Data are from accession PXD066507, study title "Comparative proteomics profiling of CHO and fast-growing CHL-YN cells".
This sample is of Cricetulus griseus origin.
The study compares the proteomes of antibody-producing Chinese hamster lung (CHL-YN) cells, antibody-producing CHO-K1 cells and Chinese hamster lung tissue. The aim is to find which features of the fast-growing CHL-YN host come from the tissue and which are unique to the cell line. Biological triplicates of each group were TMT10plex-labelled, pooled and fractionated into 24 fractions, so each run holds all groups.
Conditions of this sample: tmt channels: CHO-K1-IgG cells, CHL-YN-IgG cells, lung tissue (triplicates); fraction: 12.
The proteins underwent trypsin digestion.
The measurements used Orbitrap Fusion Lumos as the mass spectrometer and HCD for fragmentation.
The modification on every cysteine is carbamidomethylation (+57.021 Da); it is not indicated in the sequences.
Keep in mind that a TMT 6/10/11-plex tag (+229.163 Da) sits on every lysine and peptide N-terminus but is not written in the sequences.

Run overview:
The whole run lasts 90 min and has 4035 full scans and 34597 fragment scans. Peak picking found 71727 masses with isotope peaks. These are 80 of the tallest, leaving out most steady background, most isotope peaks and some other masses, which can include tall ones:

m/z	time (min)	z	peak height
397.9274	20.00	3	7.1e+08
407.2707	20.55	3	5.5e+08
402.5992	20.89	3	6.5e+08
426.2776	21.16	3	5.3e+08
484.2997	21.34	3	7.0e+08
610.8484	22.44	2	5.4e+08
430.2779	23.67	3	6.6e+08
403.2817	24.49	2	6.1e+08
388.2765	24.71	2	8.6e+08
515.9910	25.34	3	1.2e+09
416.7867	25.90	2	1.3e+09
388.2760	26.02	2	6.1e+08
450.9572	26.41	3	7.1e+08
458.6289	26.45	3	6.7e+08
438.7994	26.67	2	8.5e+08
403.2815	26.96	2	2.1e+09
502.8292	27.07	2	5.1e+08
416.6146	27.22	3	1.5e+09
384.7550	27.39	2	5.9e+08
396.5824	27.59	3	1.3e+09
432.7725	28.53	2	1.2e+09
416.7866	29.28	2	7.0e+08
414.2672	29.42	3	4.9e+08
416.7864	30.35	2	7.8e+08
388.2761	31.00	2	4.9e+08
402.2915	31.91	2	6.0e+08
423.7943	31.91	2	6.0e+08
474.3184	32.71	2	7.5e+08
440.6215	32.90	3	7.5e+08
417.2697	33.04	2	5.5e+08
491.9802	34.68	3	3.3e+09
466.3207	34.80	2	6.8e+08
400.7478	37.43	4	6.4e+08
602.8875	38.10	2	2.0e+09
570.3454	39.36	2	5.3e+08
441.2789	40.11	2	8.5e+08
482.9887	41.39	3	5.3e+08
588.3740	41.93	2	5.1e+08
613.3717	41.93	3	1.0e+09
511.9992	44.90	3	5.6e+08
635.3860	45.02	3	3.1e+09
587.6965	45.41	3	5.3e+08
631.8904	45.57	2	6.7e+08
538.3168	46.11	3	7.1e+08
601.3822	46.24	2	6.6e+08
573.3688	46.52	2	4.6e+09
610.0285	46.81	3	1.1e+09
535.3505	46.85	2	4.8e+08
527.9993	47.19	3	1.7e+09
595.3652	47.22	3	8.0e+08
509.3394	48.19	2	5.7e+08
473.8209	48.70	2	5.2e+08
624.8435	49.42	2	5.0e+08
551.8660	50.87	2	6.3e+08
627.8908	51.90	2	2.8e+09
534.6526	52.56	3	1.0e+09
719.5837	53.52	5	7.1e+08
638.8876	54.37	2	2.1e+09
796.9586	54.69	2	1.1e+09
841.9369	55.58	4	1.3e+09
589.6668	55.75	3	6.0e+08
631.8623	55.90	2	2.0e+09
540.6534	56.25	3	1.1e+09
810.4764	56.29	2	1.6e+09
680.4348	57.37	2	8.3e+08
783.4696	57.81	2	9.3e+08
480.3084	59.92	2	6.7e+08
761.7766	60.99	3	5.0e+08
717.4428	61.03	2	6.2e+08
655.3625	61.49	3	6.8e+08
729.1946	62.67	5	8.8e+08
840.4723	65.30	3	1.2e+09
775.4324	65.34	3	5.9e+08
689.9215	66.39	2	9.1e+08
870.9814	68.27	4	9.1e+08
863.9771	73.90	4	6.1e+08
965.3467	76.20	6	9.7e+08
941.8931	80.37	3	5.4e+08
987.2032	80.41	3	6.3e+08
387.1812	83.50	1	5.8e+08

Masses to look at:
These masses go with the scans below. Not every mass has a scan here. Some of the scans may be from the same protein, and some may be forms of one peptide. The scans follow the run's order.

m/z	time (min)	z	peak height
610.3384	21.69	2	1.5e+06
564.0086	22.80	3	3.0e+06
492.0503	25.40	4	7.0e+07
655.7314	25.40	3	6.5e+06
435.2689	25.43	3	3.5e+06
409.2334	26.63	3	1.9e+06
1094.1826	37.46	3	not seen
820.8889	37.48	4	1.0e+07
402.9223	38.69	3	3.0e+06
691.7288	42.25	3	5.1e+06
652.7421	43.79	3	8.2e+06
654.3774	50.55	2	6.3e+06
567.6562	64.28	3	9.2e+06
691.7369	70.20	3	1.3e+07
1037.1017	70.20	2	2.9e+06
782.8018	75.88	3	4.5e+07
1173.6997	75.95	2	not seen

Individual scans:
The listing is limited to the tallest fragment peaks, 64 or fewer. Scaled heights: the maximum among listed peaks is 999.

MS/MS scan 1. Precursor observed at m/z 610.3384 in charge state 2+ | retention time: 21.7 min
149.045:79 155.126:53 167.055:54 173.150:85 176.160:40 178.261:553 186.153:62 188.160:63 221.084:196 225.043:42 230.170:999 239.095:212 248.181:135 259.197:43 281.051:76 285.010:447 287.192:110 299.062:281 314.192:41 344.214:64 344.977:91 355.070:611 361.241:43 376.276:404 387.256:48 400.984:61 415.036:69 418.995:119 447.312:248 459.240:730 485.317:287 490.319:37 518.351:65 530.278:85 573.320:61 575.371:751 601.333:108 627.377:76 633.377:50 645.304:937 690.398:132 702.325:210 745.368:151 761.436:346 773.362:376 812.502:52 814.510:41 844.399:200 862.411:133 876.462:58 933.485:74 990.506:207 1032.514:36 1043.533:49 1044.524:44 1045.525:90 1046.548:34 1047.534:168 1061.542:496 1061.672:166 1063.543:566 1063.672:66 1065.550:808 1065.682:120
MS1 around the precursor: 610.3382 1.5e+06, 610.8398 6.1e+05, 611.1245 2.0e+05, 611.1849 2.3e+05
Peak identities:
376.276,y1 +K
447.312,y2 +A
633.377,y4 +AD
761.436,y5 +Q
459.240,b2 +DN
773.362,b5 +QAD
844.399,b6 +A
745.368,a5
601.333,prec-18^2
230.170,intact tag
Proposed sequence: DNQADAK (toss-up); alternatively NDQADAK (long shot); alternatively DNQDAAK (long shot)
From: BTB/POZ domain-containing protein KCTD8 isoform X2 (Kctd8, A0A9J7KCI6), if the peptide is right

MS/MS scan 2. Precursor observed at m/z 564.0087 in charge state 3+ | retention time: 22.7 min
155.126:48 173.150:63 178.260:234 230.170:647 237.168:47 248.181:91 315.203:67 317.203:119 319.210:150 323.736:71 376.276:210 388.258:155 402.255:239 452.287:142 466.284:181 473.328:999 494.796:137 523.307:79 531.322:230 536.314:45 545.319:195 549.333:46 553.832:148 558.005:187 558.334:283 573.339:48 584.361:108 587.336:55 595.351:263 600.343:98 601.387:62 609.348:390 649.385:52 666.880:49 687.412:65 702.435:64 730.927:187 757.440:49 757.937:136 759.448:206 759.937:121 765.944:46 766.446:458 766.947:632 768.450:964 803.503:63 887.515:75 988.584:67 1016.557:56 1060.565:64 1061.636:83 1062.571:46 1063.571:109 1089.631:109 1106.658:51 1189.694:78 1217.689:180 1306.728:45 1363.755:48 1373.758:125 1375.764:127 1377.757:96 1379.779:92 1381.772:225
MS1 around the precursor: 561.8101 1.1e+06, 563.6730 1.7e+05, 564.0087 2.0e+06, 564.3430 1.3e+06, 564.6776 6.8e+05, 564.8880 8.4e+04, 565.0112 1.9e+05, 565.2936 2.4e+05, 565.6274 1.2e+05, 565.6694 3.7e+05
Peak identities:
376.276,y1 +K
473.328,y2 +P
237.168,y2^2
601.387,y3 +Q
702.435,y4 +T
887.515,y6 +QG
1016.557,y7 +E
687.412,y8^2 +K
317.203,b1 +S
803.503,b3 +KE
402.255,b3^2
466.284,b4^2 +Q
988.584,b5 +G
494.796,b5^2
1089.631,b6 +T
545.319,b6^2
1217.689,b7 +Q
609.348,b7^2
584.361,y3-17
536.314,b6-18^2
600.343,b7-18^2
1061.636,a6
1189.694,a7
558.005,prec-18^3
558.334,prec-17^3
230.170,intact tag
Proposed sequence: SKEQGTQPK (near certain)
From: Anamorsin (Ciapin1, G3HIL4)

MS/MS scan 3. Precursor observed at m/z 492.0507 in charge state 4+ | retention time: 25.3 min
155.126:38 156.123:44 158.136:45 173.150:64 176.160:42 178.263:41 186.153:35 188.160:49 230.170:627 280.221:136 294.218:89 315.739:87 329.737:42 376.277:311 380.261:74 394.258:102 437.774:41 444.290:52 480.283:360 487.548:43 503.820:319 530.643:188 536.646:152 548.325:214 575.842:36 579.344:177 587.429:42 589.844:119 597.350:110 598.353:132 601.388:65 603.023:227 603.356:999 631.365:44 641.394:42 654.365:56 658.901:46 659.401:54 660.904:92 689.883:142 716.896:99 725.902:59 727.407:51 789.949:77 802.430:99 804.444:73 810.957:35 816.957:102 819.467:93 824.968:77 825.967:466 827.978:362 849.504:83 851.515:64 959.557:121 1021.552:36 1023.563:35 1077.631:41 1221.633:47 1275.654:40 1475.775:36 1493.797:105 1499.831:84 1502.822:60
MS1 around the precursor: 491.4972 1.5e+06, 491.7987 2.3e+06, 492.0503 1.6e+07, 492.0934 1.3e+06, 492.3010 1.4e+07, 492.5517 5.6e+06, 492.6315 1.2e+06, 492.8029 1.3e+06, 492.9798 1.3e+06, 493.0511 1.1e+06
Peak identities:
376.277,y1 +K
548.325,y3 +GD
503.820,y5^2 +TK
589.844,y7^2 +GD
654.365,y8^2 +E
689.883,y9^2 +A
587.429,b1 +K
294.218,b1^2
329.737,b2^2 +A
394.258,b3^2 +E
959.557,b5 +GD
480.283,b5^2
530.643,b9^3
444.290,y4-18^2
487.548,prec-18^4
631.365,internal-GDTK
230.170,intact tag
Proposed sequence: KAEGDTKGDK (near certain)
From: Non-histone chromosomal protein HMG-17 (LOC100757288, G3H236)

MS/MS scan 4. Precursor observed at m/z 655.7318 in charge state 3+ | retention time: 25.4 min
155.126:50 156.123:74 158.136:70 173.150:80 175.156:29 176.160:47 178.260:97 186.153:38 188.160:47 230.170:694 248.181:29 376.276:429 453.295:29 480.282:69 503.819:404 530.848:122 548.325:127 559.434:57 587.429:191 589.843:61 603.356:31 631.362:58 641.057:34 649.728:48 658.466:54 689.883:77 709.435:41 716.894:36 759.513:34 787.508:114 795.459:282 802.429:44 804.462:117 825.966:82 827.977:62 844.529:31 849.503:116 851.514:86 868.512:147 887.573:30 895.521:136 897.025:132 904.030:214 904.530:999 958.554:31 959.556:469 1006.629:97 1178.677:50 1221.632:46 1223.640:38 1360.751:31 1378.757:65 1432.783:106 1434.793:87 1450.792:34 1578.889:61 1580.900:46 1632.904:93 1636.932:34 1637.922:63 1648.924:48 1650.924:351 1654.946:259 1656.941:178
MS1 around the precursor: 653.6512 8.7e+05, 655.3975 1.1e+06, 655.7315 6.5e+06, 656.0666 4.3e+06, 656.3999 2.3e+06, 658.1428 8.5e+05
Same neutral mass as scan 3, in a different charge state and at about the same time. Recurring here: that scan's b1, b5, b5^2, y1, y3, y5^2, y7^2 and y9^2.
Peak identities:
376.276,y1 +K
548.325,y3 +GD
453.295,y4^2 +K
1006.629,y5 +T
503.819,y5^2
1178.677,y7 +GD
589.843,y7^2
1378.757,y9 +AE
689.883,y9^2
587.429,b1 +K
658.466,b2 +A
787.508,b3 +E
844.529,b4 +G
959.556,b5 +D
480.282,b5^2
709.435,b7^2 +TK
795.459,b9^2 +GD
887.573,y4-18
1360.751,y9-18
559.434,a1
759.513,a3
649.728,prec-18^3
631.362,internal-GDTK
230.170,intact tag
Proposed sequence: KAEGDTKGDK (near certain)
From: Non-histone chromosomal protein HMG-17 (LOC100757288, G3H236)

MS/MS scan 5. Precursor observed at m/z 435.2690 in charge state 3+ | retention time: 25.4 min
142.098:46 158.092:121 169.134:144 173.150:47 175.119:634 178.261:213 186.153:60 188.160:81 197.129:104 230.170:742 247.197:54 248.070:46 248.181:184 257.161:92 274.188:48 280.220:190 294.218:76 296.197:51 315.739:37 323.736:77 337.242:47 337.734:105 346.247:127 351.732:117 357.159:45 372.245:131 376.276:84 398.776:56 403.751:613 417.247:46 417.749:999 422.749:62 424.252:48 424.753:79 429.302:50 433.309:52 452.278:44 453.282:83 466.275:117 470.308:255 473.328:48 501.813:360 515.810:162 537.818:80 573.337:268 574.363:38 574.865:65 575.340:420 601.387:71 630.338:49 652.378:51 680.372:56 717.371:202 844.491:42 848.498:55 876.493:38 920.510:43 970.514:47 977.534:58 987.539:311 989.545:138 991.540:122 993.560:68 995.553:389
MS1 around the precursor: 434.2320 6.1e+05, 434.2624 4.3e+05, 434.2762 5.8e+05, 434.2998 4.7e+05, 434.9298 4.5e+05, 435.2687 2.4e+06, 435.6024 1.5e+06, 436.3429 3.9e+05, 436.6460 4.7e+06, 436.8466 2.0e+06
Peak identities:
175.119,y1 +R
274.188,y2 +V
470.308,y4 +PV
630.338,y5 +C
717.371,y6 +S
294.218,b1^2 +K
337.734,b2^2 +S
417.749,b3^2 +C
466.275,b4^2 +P
515.810,b5^2 +V
158.092,y1-17
257.161,y2-17
453.282,y4-17
296.197,internal-PVV
357.159,internal-CPV
230.170,intact tag
Proposed sequence: KSCPVVR (near certain)
From: ATP-binding cassette sub-family E member 1 (H671_3g9711, A0A061I9K1)

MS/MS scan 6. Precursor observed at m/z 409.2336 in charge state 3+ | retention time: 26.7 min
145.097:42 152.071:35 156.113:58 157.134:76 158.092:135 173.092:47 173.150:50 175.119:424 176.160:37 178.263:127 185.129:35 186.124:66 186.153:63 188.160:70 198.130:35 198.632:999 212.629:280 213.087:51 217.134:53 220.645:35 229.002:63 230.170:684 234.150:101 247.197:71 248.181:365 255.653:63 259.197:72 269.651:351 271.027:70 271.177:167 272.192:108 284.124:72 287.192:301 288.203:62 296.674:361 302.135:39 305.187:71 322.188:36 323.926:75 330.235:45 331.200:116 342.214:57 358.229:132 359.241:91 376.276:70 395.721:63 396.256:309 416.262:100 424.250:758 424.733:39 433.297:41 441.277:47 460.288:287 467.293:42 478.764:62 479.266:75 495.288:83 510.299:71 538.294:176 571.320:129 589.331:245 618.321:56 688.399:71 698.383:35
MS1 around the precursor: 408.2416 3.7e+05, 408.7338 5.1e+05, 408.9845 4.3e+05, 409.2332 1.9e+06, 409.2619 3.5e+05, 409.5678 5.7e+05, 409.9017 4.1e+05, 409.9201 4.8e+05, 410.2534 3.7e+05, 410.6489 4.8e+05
Peak identities:
175.119,y1 +R
288.203,y2 +L
359.241,y3 +A
460.288,y4 +T
589.331,y5 +E
688.399,y6 +V
287.192,b1 +G
424.250,b2 +H
212.629,b2^2
538.294,b3 +N
269.651,b3^2
158.092,y1-17
271.177,y2-17
342.214,y3-17
571.320,y5-18
259.197,a1
396.256,a2
510.299,a3
145.097,internal-TA-28
157.134,internal-AL-28
173.092,internal-TA
185.129,internal-AL
284.124,internal-ETA-18
302.135,internal-ETA
230.170,intact tag
Proposed sequence: GHNVETALR (near certain)
From: Heat shock 70 kDa protein 12B isoform X1 (Hspa12b, A0A9J7KAS8)

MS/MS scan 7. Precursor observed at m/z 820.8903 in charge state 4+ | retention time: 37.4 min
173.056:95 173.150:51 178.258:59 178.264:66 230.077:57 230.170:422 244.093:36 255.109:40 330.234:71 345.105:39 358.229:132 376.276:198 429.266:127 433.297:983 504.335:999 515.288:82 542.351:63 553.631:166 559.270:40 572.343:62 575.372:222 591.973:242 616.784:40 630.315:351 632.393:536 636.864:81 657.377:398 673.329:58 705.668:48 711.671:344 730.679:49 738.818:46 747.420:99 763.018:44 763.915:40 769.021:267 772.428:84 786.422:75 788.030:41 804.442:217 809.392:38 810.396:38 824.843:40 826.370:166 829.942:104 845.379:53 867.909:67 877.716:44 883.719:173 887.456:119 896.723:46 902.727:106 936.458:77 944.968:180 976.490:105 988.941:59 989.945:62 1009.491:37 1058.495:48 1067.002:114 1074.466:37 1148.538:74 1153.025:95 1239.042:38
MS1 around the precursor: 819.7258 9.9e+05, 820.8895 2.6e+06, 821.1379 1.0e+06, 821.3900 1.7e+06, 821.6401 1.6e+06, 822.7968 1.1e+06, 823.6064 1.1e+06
Peak identities:
376.276,y1 +K
433.297,y2 +G
504.335,y3 +A
575.372,y4 +A
632.393,y5 +G
747.420,y6 +D
804.442,y7 +G
976.490,y9 +GD
1148.538,y11 +GD
358.229,b1 +Q
429.266,b2 +A
542.351,b3 +L
657.377,b4 +D
786.422,b5 +E
572.343,b6^2 +K
636.864,b7^2 +E
772.428,b9^2 +RD
515.288,b9^3
829.942,b10^2 +D
553.631,b10^3
887.456,b11^2 +D
591.973,b11^3
944.968,b12^2 +D
630.315,b12^3
1009.491,b13^2 +E
673.329,b13^3
1067.002,b14^2 +D
711.671,b14^3
730.679,b15^3 +G
1153.025,b16^2 +D
769.021,b16^3
788.030,b17^3 +G
1239.042,b18^2 +D
826.370,b18^3
845.379,b19^3 +G
883.719,b20^3 +D
902.727,b21^3 +G
763.915,b9-17^2
936.458,b12-17^2
1058.495,b14-17^2
330.234,a1
173.056,internal-DG
230.077,internal-GDG
244.093,internal-DGA
345.105,internal-DGDG
230.170,intact tag
Proposed sequence: QALDEKERDDDDEDGDGDGDGAAGK (near certain)
From: Methionine aminopeptidase 2 (Metap2, G3HBJ9)

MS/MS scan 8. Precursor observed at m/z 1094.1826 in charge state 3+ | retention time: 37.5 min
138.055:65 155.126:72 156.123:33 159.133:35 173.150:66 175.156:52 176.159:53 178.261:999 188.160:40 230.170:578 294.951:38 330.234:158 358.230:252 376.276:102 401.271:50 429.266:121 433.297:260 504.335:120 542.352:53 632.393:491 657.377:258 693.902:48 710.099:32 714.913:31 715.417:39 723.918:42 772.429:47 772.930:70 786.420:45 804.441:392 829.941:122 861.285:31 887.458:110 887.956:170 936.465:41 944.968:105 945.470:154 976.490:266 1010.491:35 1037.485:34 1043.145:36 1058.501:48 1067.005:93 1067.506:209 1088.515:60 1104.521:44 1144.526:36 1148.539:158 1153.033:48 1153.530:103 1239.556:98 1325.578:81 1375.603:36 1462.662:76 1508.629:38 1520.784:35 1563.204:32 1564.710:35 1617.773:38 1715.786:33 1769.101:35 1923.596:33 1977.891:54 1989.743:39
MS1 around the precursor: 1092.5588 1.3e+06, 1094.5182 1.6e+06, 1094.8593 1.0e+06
The same neutral mass as scan 7, in a different charge state and at about the same time. Shared peaks include that scan's b16^2, y1, y2, y3, y5, y7, y9 and y11.
Peak identities:
376.276,y1 +K
433.297,y2 +G
504.335,y3 +A
632.393,y5 +GA
804.441,y7 +GD
976.490,y9 +GD
1148.539,y11 +GD
358.230,b1 +Q
429.266,b2 +A
542.352,b3 +L
657.377,b4 +D
786.420,b5 +E
714.913,b8^2 +KER
772.429,b9^2 +D
829.941,b10^2 +D
887.458,b11^2 +D
944.968,b12^2 +D
1067.005,b14^2 +ED
1153.033,b16^2 +GD
1239.556,y20-17^2
330.234,a1
401.271,a2
1088.515,prec-17^3
715.417,internal-LDEK
230.170,intact tag
772.930,b9^2 isotope
887.956,b11^2 isotope
945.470,b12^2 isotope
1067.506,b14^2 isotope
1153.530,b16^2 isotope
Proposed sequence: QALDEKERDDDDEDGDGDGDGAAGK (near certain)
From: Methionine aminopeptidase 2 (Metap2, G3HBJ9)

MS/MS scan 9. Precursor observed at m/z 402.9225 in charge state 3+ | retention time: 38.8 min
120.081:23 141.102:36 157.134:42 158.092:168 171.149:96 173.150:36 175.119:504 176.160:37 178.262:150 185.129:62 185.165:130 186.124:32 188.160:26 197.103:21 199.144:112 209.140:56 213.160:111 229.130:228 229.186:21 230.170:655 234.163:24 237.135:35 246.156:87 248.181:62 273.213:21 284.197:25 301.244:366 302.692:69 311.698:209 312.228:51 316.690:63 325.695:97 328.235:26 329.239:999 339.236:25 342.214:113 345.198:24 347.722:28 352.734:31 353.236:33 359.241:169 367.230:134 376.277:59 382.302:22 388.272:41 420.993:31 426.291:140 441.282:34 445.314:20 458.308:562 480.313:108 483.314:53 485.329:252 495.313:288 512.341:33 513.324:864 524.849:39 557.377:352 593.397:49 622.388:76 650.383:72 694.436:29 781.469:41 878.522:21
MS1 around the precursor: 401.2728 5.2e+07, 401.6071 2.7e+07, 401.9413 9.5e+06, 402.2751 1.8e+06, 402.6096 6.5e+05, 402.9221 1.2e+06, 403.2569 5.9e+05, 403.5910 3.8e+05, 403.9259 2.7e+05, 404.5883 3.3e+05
Peak identities:
175.119,y1 +R
246.156,y2 +A
359.241,y3 +L
458.308,y4 +V
557.377,y5 +V
694.436,y6 +H
347.722,y6^2
781.469,y7 +S
878.522,y8 +P
329.239,b1 +V
426.291,b2 +P
513.324,b3 +S
650.383,b4 +H
325.695,b4^2
158.092,y1-17
229.130,y2-17
342.214,y3-17
441.282,y4-17
495.313,b3-18
316.690,b4-18^2
301.244,a1
485.329,a3
622.388,a4
157.134,internal-LA-28
171.149,internal-VV-28
185.129,internal-LA
185.165,internal-VL-28
199.144,internal-VV
209.140,internal-HV-28
213.160,internal-VL
237.135,internal-HV
284.197,internal-VLA
312.228,internal-VVL
230.170,intact tag
Proposed sequence: VPSHVVLAR (near certain)
From: Serotransferrin (I79_003225, G3GZG6)

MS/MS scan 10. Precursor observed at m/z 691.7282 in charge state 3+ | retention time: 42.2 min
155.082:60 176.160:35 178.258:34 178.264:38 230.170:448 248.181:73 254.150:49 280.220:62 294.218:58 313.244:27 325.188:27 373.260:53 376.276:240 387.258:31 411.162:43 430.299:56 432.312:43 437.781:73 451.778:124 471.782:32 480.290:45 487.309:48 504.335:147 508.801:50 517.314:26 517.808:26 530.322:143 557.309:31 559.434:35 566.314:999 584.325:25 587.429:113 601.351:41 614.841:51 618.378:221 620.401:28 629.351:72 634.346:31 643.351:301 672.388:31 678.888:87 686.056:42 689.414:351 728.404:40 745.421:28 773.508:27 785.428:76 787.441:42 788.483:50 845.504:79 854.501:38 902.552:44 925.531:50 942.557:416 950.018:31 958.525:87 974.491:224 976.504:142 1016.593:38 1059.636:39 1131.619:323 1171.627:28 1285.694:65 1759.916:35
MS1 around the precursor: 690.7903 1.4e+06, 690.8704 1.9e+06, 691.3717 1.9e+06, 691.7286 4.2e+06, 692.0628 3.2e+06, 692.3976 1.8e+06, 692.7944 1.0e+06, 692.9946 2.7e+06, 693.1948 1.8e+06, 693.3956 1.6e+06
Peak identities:
376.276,y1 +K
504.335,y2 +Q
618.378,y3 +N
689.414,y4 +A
788.483,y5 +V
845.504,y6 +G
942.557,y7 +P
471.782,y7^2
1171.627,y10 +GGD
587.429,b1 +K
294.218,b1^2
773.508,b2 +W
387.258,b2^2
902.552,b3 +E
451.778,b3^2
480.290,b4^2 +G
1016.593,b5 +G
508.801,b5^2
1131.619,b6 +D
566.314,b6^2
614.841,b7^2 +P
1285.694,b8 +G
643.351,b8^2
728.404,b10^2 +VA
785.428,b11^2 +N
487.309,y2-17
601.351,y3-17
672.388,y4-17
925.531,y7-17
557.309,b6-18^2
634.346,b8-18^2
559.434,a1
686.056,prec-17^3
155.082,internal-PG
254.150,internal-PGV
325.188,internal-PGVA
230.170,intact tag
Proposed sequence: KWEGGDPGVANQK (near certain)
From: Heat shock 70 kDa protein 12B isoform X1 (Hspa12b, A0A9J7KAS8)

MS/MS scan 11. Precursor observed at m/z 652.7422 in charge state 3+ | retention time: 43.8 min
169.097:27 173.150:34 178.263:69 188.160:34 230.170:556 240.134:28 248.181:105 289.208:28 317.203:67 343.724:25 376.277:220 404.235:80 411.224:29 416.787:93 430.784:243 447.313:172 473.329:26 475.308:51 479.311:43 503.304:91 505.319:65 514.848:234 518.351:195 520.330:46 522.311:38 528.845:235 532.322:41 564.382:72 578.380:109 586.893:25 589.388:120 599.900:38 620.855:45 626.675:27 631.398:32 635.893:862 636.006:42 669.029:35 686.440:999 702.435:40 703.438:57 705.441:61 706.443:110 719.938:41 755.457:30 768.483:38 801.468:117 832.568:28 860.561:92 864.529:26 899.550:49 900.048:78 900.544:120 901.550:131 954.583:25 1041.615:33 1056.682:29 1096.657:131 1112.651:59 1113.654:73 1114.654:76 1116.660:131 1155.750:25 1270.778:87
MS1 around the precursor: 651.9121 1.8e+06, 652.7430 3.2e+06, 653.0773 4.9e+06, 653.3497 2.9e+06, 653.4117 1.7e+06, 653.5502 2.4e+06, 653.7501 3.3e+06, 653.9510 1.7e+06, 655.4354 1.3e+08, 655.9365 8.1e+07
Peak identities:
376.277,y1 +K
447.313,y2 +A
518.351,y3 +A
589.388,y4 +A
686.440,y5 +P
343.724,y5^2
801.468,y6 +D
900.544,y7 +V
1096.657,y9 +PV
317.203,b1 +S
404.235,b2 +S
503.304,b3 +V
860.561,b4 +K
430.784,b4^2
479.311,b5^2 +P
1056.682,b6 +V
528.845,b6^2
1155.750,b7 +V
578.380,b7^2
1270.778,b8 +D
635.893,b8^2
719.938,b10^2 +PA
755.457,b11^2 +A
768.483,y11-17^2
520.330,b6-17^2
289.208,a1
475.308,a3
832.568,a4
169.097,internal-PA
240.134,internal-PAA
411.224,internal-PVVD
230.170,intact tag
901.550,y7 isotope
Proposed sequence: SSVKPVVDPAAAK (near certain)
From: Anamorsin (Ciapin1, G3HIL4)

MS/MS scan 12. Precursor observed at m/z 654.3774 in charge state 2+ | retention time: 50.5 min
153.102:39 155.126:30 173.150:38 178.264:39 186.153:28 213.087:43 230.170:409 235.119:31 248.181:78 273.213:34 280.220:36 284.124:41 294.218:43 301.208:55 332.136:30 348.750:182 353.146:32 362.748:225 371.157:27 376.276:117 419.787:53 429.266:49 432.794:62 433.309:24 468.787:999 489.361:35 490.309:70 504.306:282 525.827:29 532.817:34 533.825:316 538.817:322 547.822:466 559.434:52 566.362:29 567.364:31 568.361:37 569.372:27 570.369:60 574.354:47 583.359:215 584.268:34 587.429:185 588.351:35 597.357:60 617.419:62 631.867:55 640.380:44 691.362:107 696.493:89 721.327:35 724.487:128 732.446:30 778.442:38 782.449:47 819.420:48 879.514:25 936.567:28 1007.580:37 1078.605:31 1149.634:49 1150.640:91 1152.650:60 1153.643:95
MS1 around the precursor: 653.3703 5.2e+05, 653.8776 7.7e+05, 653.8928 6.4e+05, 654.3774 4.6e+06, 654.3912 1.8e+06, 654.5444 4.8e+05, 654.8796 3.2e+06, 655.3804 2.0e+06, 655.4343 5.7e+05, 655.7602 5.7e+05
Peak identities: no ion series assigned
Proposed sequence: no peptide assigned

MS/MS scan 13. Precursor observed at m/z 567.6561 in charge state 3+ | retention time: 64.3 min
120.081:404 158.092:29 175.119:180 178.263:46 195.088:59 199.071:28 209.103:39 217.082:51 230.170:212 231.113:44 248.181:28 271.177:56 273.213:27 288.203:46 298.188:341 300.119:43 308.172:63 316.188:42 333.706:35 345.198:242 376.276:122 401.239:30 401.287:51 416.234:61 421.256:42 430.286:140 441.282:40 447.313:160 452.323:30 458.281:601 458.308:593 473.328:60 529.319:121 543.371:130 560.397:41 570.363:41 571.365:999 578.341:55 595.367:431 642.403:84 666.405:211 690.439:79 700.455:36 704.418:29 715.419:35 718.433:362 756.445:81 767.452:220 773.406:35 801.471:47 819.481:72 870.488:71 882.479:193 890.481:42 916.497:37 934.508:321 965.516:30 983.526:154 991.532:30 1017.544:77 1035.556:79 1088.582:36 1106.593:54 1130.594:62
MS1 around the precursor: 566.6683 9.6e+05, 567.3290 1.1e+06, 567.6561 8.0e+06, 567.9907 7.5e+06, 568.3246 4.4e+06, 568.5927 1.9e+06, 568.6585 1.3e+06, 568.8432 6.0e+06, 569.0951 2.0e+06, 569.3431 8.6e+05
Peak identities:
175.119,y1 +R
288.203,y2 +L
401.287,y3 +L
458.308,y4 +G
595.367,y5 +H
298.188,y5^2
666.405,y6 +A
333.706,y6^2
767.452,y7 +T
882.479,y8 +D
983.526,y9 +T
1130.594,y10 +F
345.198,b1 +D
458.281,b2 +L
571.365,b3 +L
718.433,b4 +F
819.481,b5 +T
934.508,b6 +D
1035.556,b7 +T
1106.593,b8 +A
158.092,y1-17
271.177,y2-17
441.282,y4-17
578.341,y5-17
965.516,y9-18
801.471,b5-18
916.497,b6-18
1017.544,b7-18
1088.582,b8-18
430.286,a2
543.371,a3
690.439,a4
195.088,internal-HG
199.071,internal-TD-18
209.103,internal-AH
217.082,internal-TD
308.172,internal-HGL
421.256,internal-HGLL
120.081,F immonium
230.170,intact tag
Proposed sequence: DLLFTDTAHGLLR (near certain)
From: Serotransferrin (I79_003225, G3GZG6)
Apparently also in the isolation window: ADLINNLGTIAK, 3+, precursor 567.68. Ions: y1 376.276, b2 416.234, y2 447.313, b3 529.319, y3 560.397, b4 642.403, b5 756.445, b6 870.488

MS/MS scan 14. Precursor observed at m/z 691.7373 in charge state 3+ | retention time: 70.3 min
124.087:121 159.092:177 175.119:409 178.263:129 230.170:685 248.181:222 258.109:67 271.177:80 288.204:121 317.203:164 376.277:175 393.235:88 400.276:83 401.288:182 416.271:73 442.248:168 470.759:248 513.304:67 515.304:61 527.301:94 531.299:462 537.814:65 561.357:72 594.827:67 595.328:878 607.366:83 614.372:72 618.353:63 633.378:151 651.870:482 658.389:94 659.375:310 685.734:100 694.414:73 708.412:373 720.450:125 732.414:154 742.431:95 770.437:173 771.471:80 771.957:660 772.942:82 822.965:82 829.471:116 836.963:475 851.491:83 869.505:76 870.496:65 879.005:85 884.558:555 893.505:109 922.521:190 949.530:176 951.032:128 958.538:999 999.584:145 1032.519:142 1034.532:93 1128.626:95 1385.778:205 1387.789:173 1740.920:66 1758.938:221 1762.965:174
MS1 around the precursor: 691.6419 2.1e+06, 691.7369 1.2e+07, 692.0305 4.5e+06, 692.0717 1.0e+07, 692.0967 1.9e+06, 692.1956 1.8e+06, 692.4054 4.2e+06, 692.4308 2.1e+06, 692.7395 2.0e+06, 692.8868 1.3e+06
Peak identities:
175.119,y1 +R
288.204,y2 +L
401.288,y3 +L
658.389,y5 +QE
771.471,y6 +I
884.558,y7 +L
999.584,y8 +D
1128.626,y9 +E
771.957,y11^2 +GK
829.471,y12^2 +D
879.005,y13^2 +V
317.203,b1 +S
416.271,b2 +V
531.299,b3 +D
537.814,b6^2 +GKE
595.328,b7^2 +D
651.870,b8^2 +L
708.412,b9^2 +I
836.963,b11^2 +QE
893.505,b12^2 +L
271.177,y2-17
513.304,y4-17
870.496,y13-17^2
685.734,prec-18^3
258.109,internal-QE
230.170,intact tag
Proposed sequence: SVDGKEDLIQELLR (near certain)
From: Serotransferrin (I79_003225, G3GZG6)

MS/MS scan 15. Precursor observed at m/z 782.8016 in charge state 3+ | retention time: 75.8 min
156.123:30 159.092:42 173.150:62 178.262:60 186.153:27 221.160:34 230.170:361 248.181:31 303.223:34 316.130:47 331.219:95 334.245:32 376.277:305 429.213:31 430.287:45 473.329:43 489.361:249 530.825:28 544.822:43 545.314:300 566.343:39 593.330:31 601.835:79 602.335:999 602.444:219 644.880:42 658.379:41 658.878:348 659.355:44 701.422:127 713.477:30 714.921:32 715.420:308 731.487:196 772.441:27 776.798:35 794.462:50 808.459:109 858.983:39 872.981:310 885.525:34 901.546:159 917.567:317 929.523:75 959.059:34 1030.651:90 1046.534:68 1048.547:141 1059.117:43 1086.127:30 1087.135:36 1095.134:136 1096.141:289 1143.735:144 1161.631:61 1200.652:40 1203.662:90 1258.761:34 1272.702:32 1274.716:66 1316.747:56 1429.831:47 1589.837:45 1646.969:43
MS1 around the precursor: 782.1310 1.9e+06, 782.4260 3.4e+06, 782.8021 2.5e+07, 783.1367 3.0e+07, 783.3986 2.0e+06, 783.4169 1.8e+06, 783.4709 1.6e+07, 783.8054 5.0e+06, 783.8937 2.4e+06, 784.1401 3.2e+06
Peak identities:
376.277,y1 +K
489.361,y2 +L
602.444,y3 +I
731.487,y4 +E
917.567,y5 +W
1030.651,y6 +I
1143.735,y7 +L
1258.761,y8 +D
901.546,y11^2 +GKE
959.059,y12^2 +D
331.219,b1 +T
430.287,b2 +V
545.314,b3 +D
602.335,b4 +G
544.822,b6^2 +KE
1203.662,b7 +D
1316.747,b8 +L
658.878,b8^2
1429.831,b9 +I
715.420,b9^2
808.459,b10^2 +W
872.981,b11^2 +E
929.523,b12^2 +I
713.477,y4-18
593.330,b7-18^2
303.223,a1
776.798,prec-18^3
316.130,internal-WE
429.213,internal-IWE
659.355,internal-DGKE
159.092,W immonium
230.170,intact tag
Proposed sequence: TVDGKEDLIWEILK (near certain)
From: Serotransferrin (I79_003225, G3GZG6)

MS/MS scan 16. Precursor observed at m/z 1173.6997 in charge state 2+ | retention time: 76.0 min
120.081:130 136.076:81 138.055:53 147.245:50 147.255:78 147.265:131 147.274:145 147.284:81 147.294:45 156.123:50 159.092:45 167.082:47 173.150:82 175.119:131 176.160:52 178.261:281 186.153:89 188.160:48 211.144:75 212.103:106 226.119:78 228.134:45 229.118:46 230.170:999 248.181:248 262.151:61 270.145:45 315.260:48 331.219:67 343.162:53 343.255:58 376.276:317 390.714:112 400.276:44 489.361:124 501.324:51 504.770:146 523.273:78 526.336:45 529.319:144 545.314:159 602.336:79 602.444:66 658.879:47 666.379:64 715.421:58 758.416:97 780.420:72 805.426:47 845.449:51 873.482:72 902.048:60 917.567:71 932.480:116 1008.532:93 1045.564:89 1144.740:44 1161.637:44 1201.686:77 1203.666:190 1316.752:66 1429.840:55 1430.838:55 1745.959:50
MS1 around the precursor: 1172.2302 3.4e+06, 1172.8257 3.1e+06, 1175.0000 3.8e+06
The same neutral mass as scan 15, in a different charge state and at about the same time. Shared peaks include scan 15's b8, b8^2, b9, b9^2, y1, y2, y3 and y5.
Peak identities:
376.276,y1 +K
489.361,y2 +L
602.444,y3 +I
917.567,y5 +WE
331.219,b1 +T
545.314,b3 +VD
602.336,b4 +G
1203.666,b7 +KED
1316.752,b8 +L
658.879,b8^2
1429.840,b9 +I
715.421,b9^2
159.092,W immonium
230.170,intact tag
1430.838,b9 isotope
Proposed sequence: TVDGKEDLIWEILK (near certain)
From: Serotransferrin (I79_003225, G3GZG6)

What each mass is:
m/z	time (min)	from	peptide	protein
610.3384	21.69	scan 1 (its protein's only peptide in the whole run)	DNQADAK (only a guess)	Kctd8, if the peptide is right (rests on one peptide)
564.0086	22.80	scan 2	SKEQGTQPK	Ciapin1
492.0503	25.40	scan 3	KAEGDTKGDK	Non-histone chromosomal protein HMG-17 (G3H236)
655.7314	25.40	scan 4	KAEGDTKGDK	Non-histone chromosomal protein HMG-17 (G3H236)
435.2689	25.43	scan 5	KSCPVVR	ATP-binding cassette sub-family E member 1 (A0A061I9K1)
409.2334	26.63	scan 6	GHNVETALR	Hspa12b
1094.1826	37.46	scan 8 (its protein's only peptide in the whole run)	QALDEKERDDDDEDGDGDGDGAAGK	Metap2 (rests on one peptide)
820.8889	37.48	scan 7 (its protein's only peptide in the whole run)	QALDEKERDDDDEDGDGDGDGAAGK	Metap2 (rests on one peptide)
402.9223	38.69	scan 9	VPSHVVLAR	Serotransferrin (G3GZG6)
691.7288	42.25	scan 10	KWEGGDPGVANQK	Hspa12b
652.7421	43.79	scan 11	SSVKPVVDPAAAK	Ciapin1
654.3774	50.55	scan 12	not assigned	-
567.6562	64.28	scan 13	DLLFTDTAHGLLR	Serotransferrin (G3GZG6)
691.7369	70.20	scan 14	SVDGKEDLIQELLR	Serotransferrin (G3GZG6)
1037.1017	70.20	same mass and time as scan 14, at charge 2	SVDGKEDLIQELLR	Serotransferrin (G3GZG6)
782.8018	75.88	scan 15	TVDGKEDLIWEILK	Serotransferrin (G3GZG6)
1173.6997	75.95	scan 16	TVDGKEDLIWEILK	Serotransferrin (G3GZG6)

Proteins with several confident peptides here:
- Scans 2 and 11: 2 peptides of Anamorsin (Ciapin1, G3HIL4). These scans cover residues 182-194 and 260-268 of its 309 residues.
- Scans 6 and 10: 2 peptides of Heat shock 70 kDa protein 12B isoform X1 (Hspa12b, A0A9J7KAS8). These scans cover residues 90-102 and 423-431 of its 681 residues.
- Scans 9, 13, 14, 15 and 16: 4 peptides of Serotransferrin (I79_003225, G3GZG6). These scans cover residues 221-243, 267-279 and 834-847 of its 1227 residues.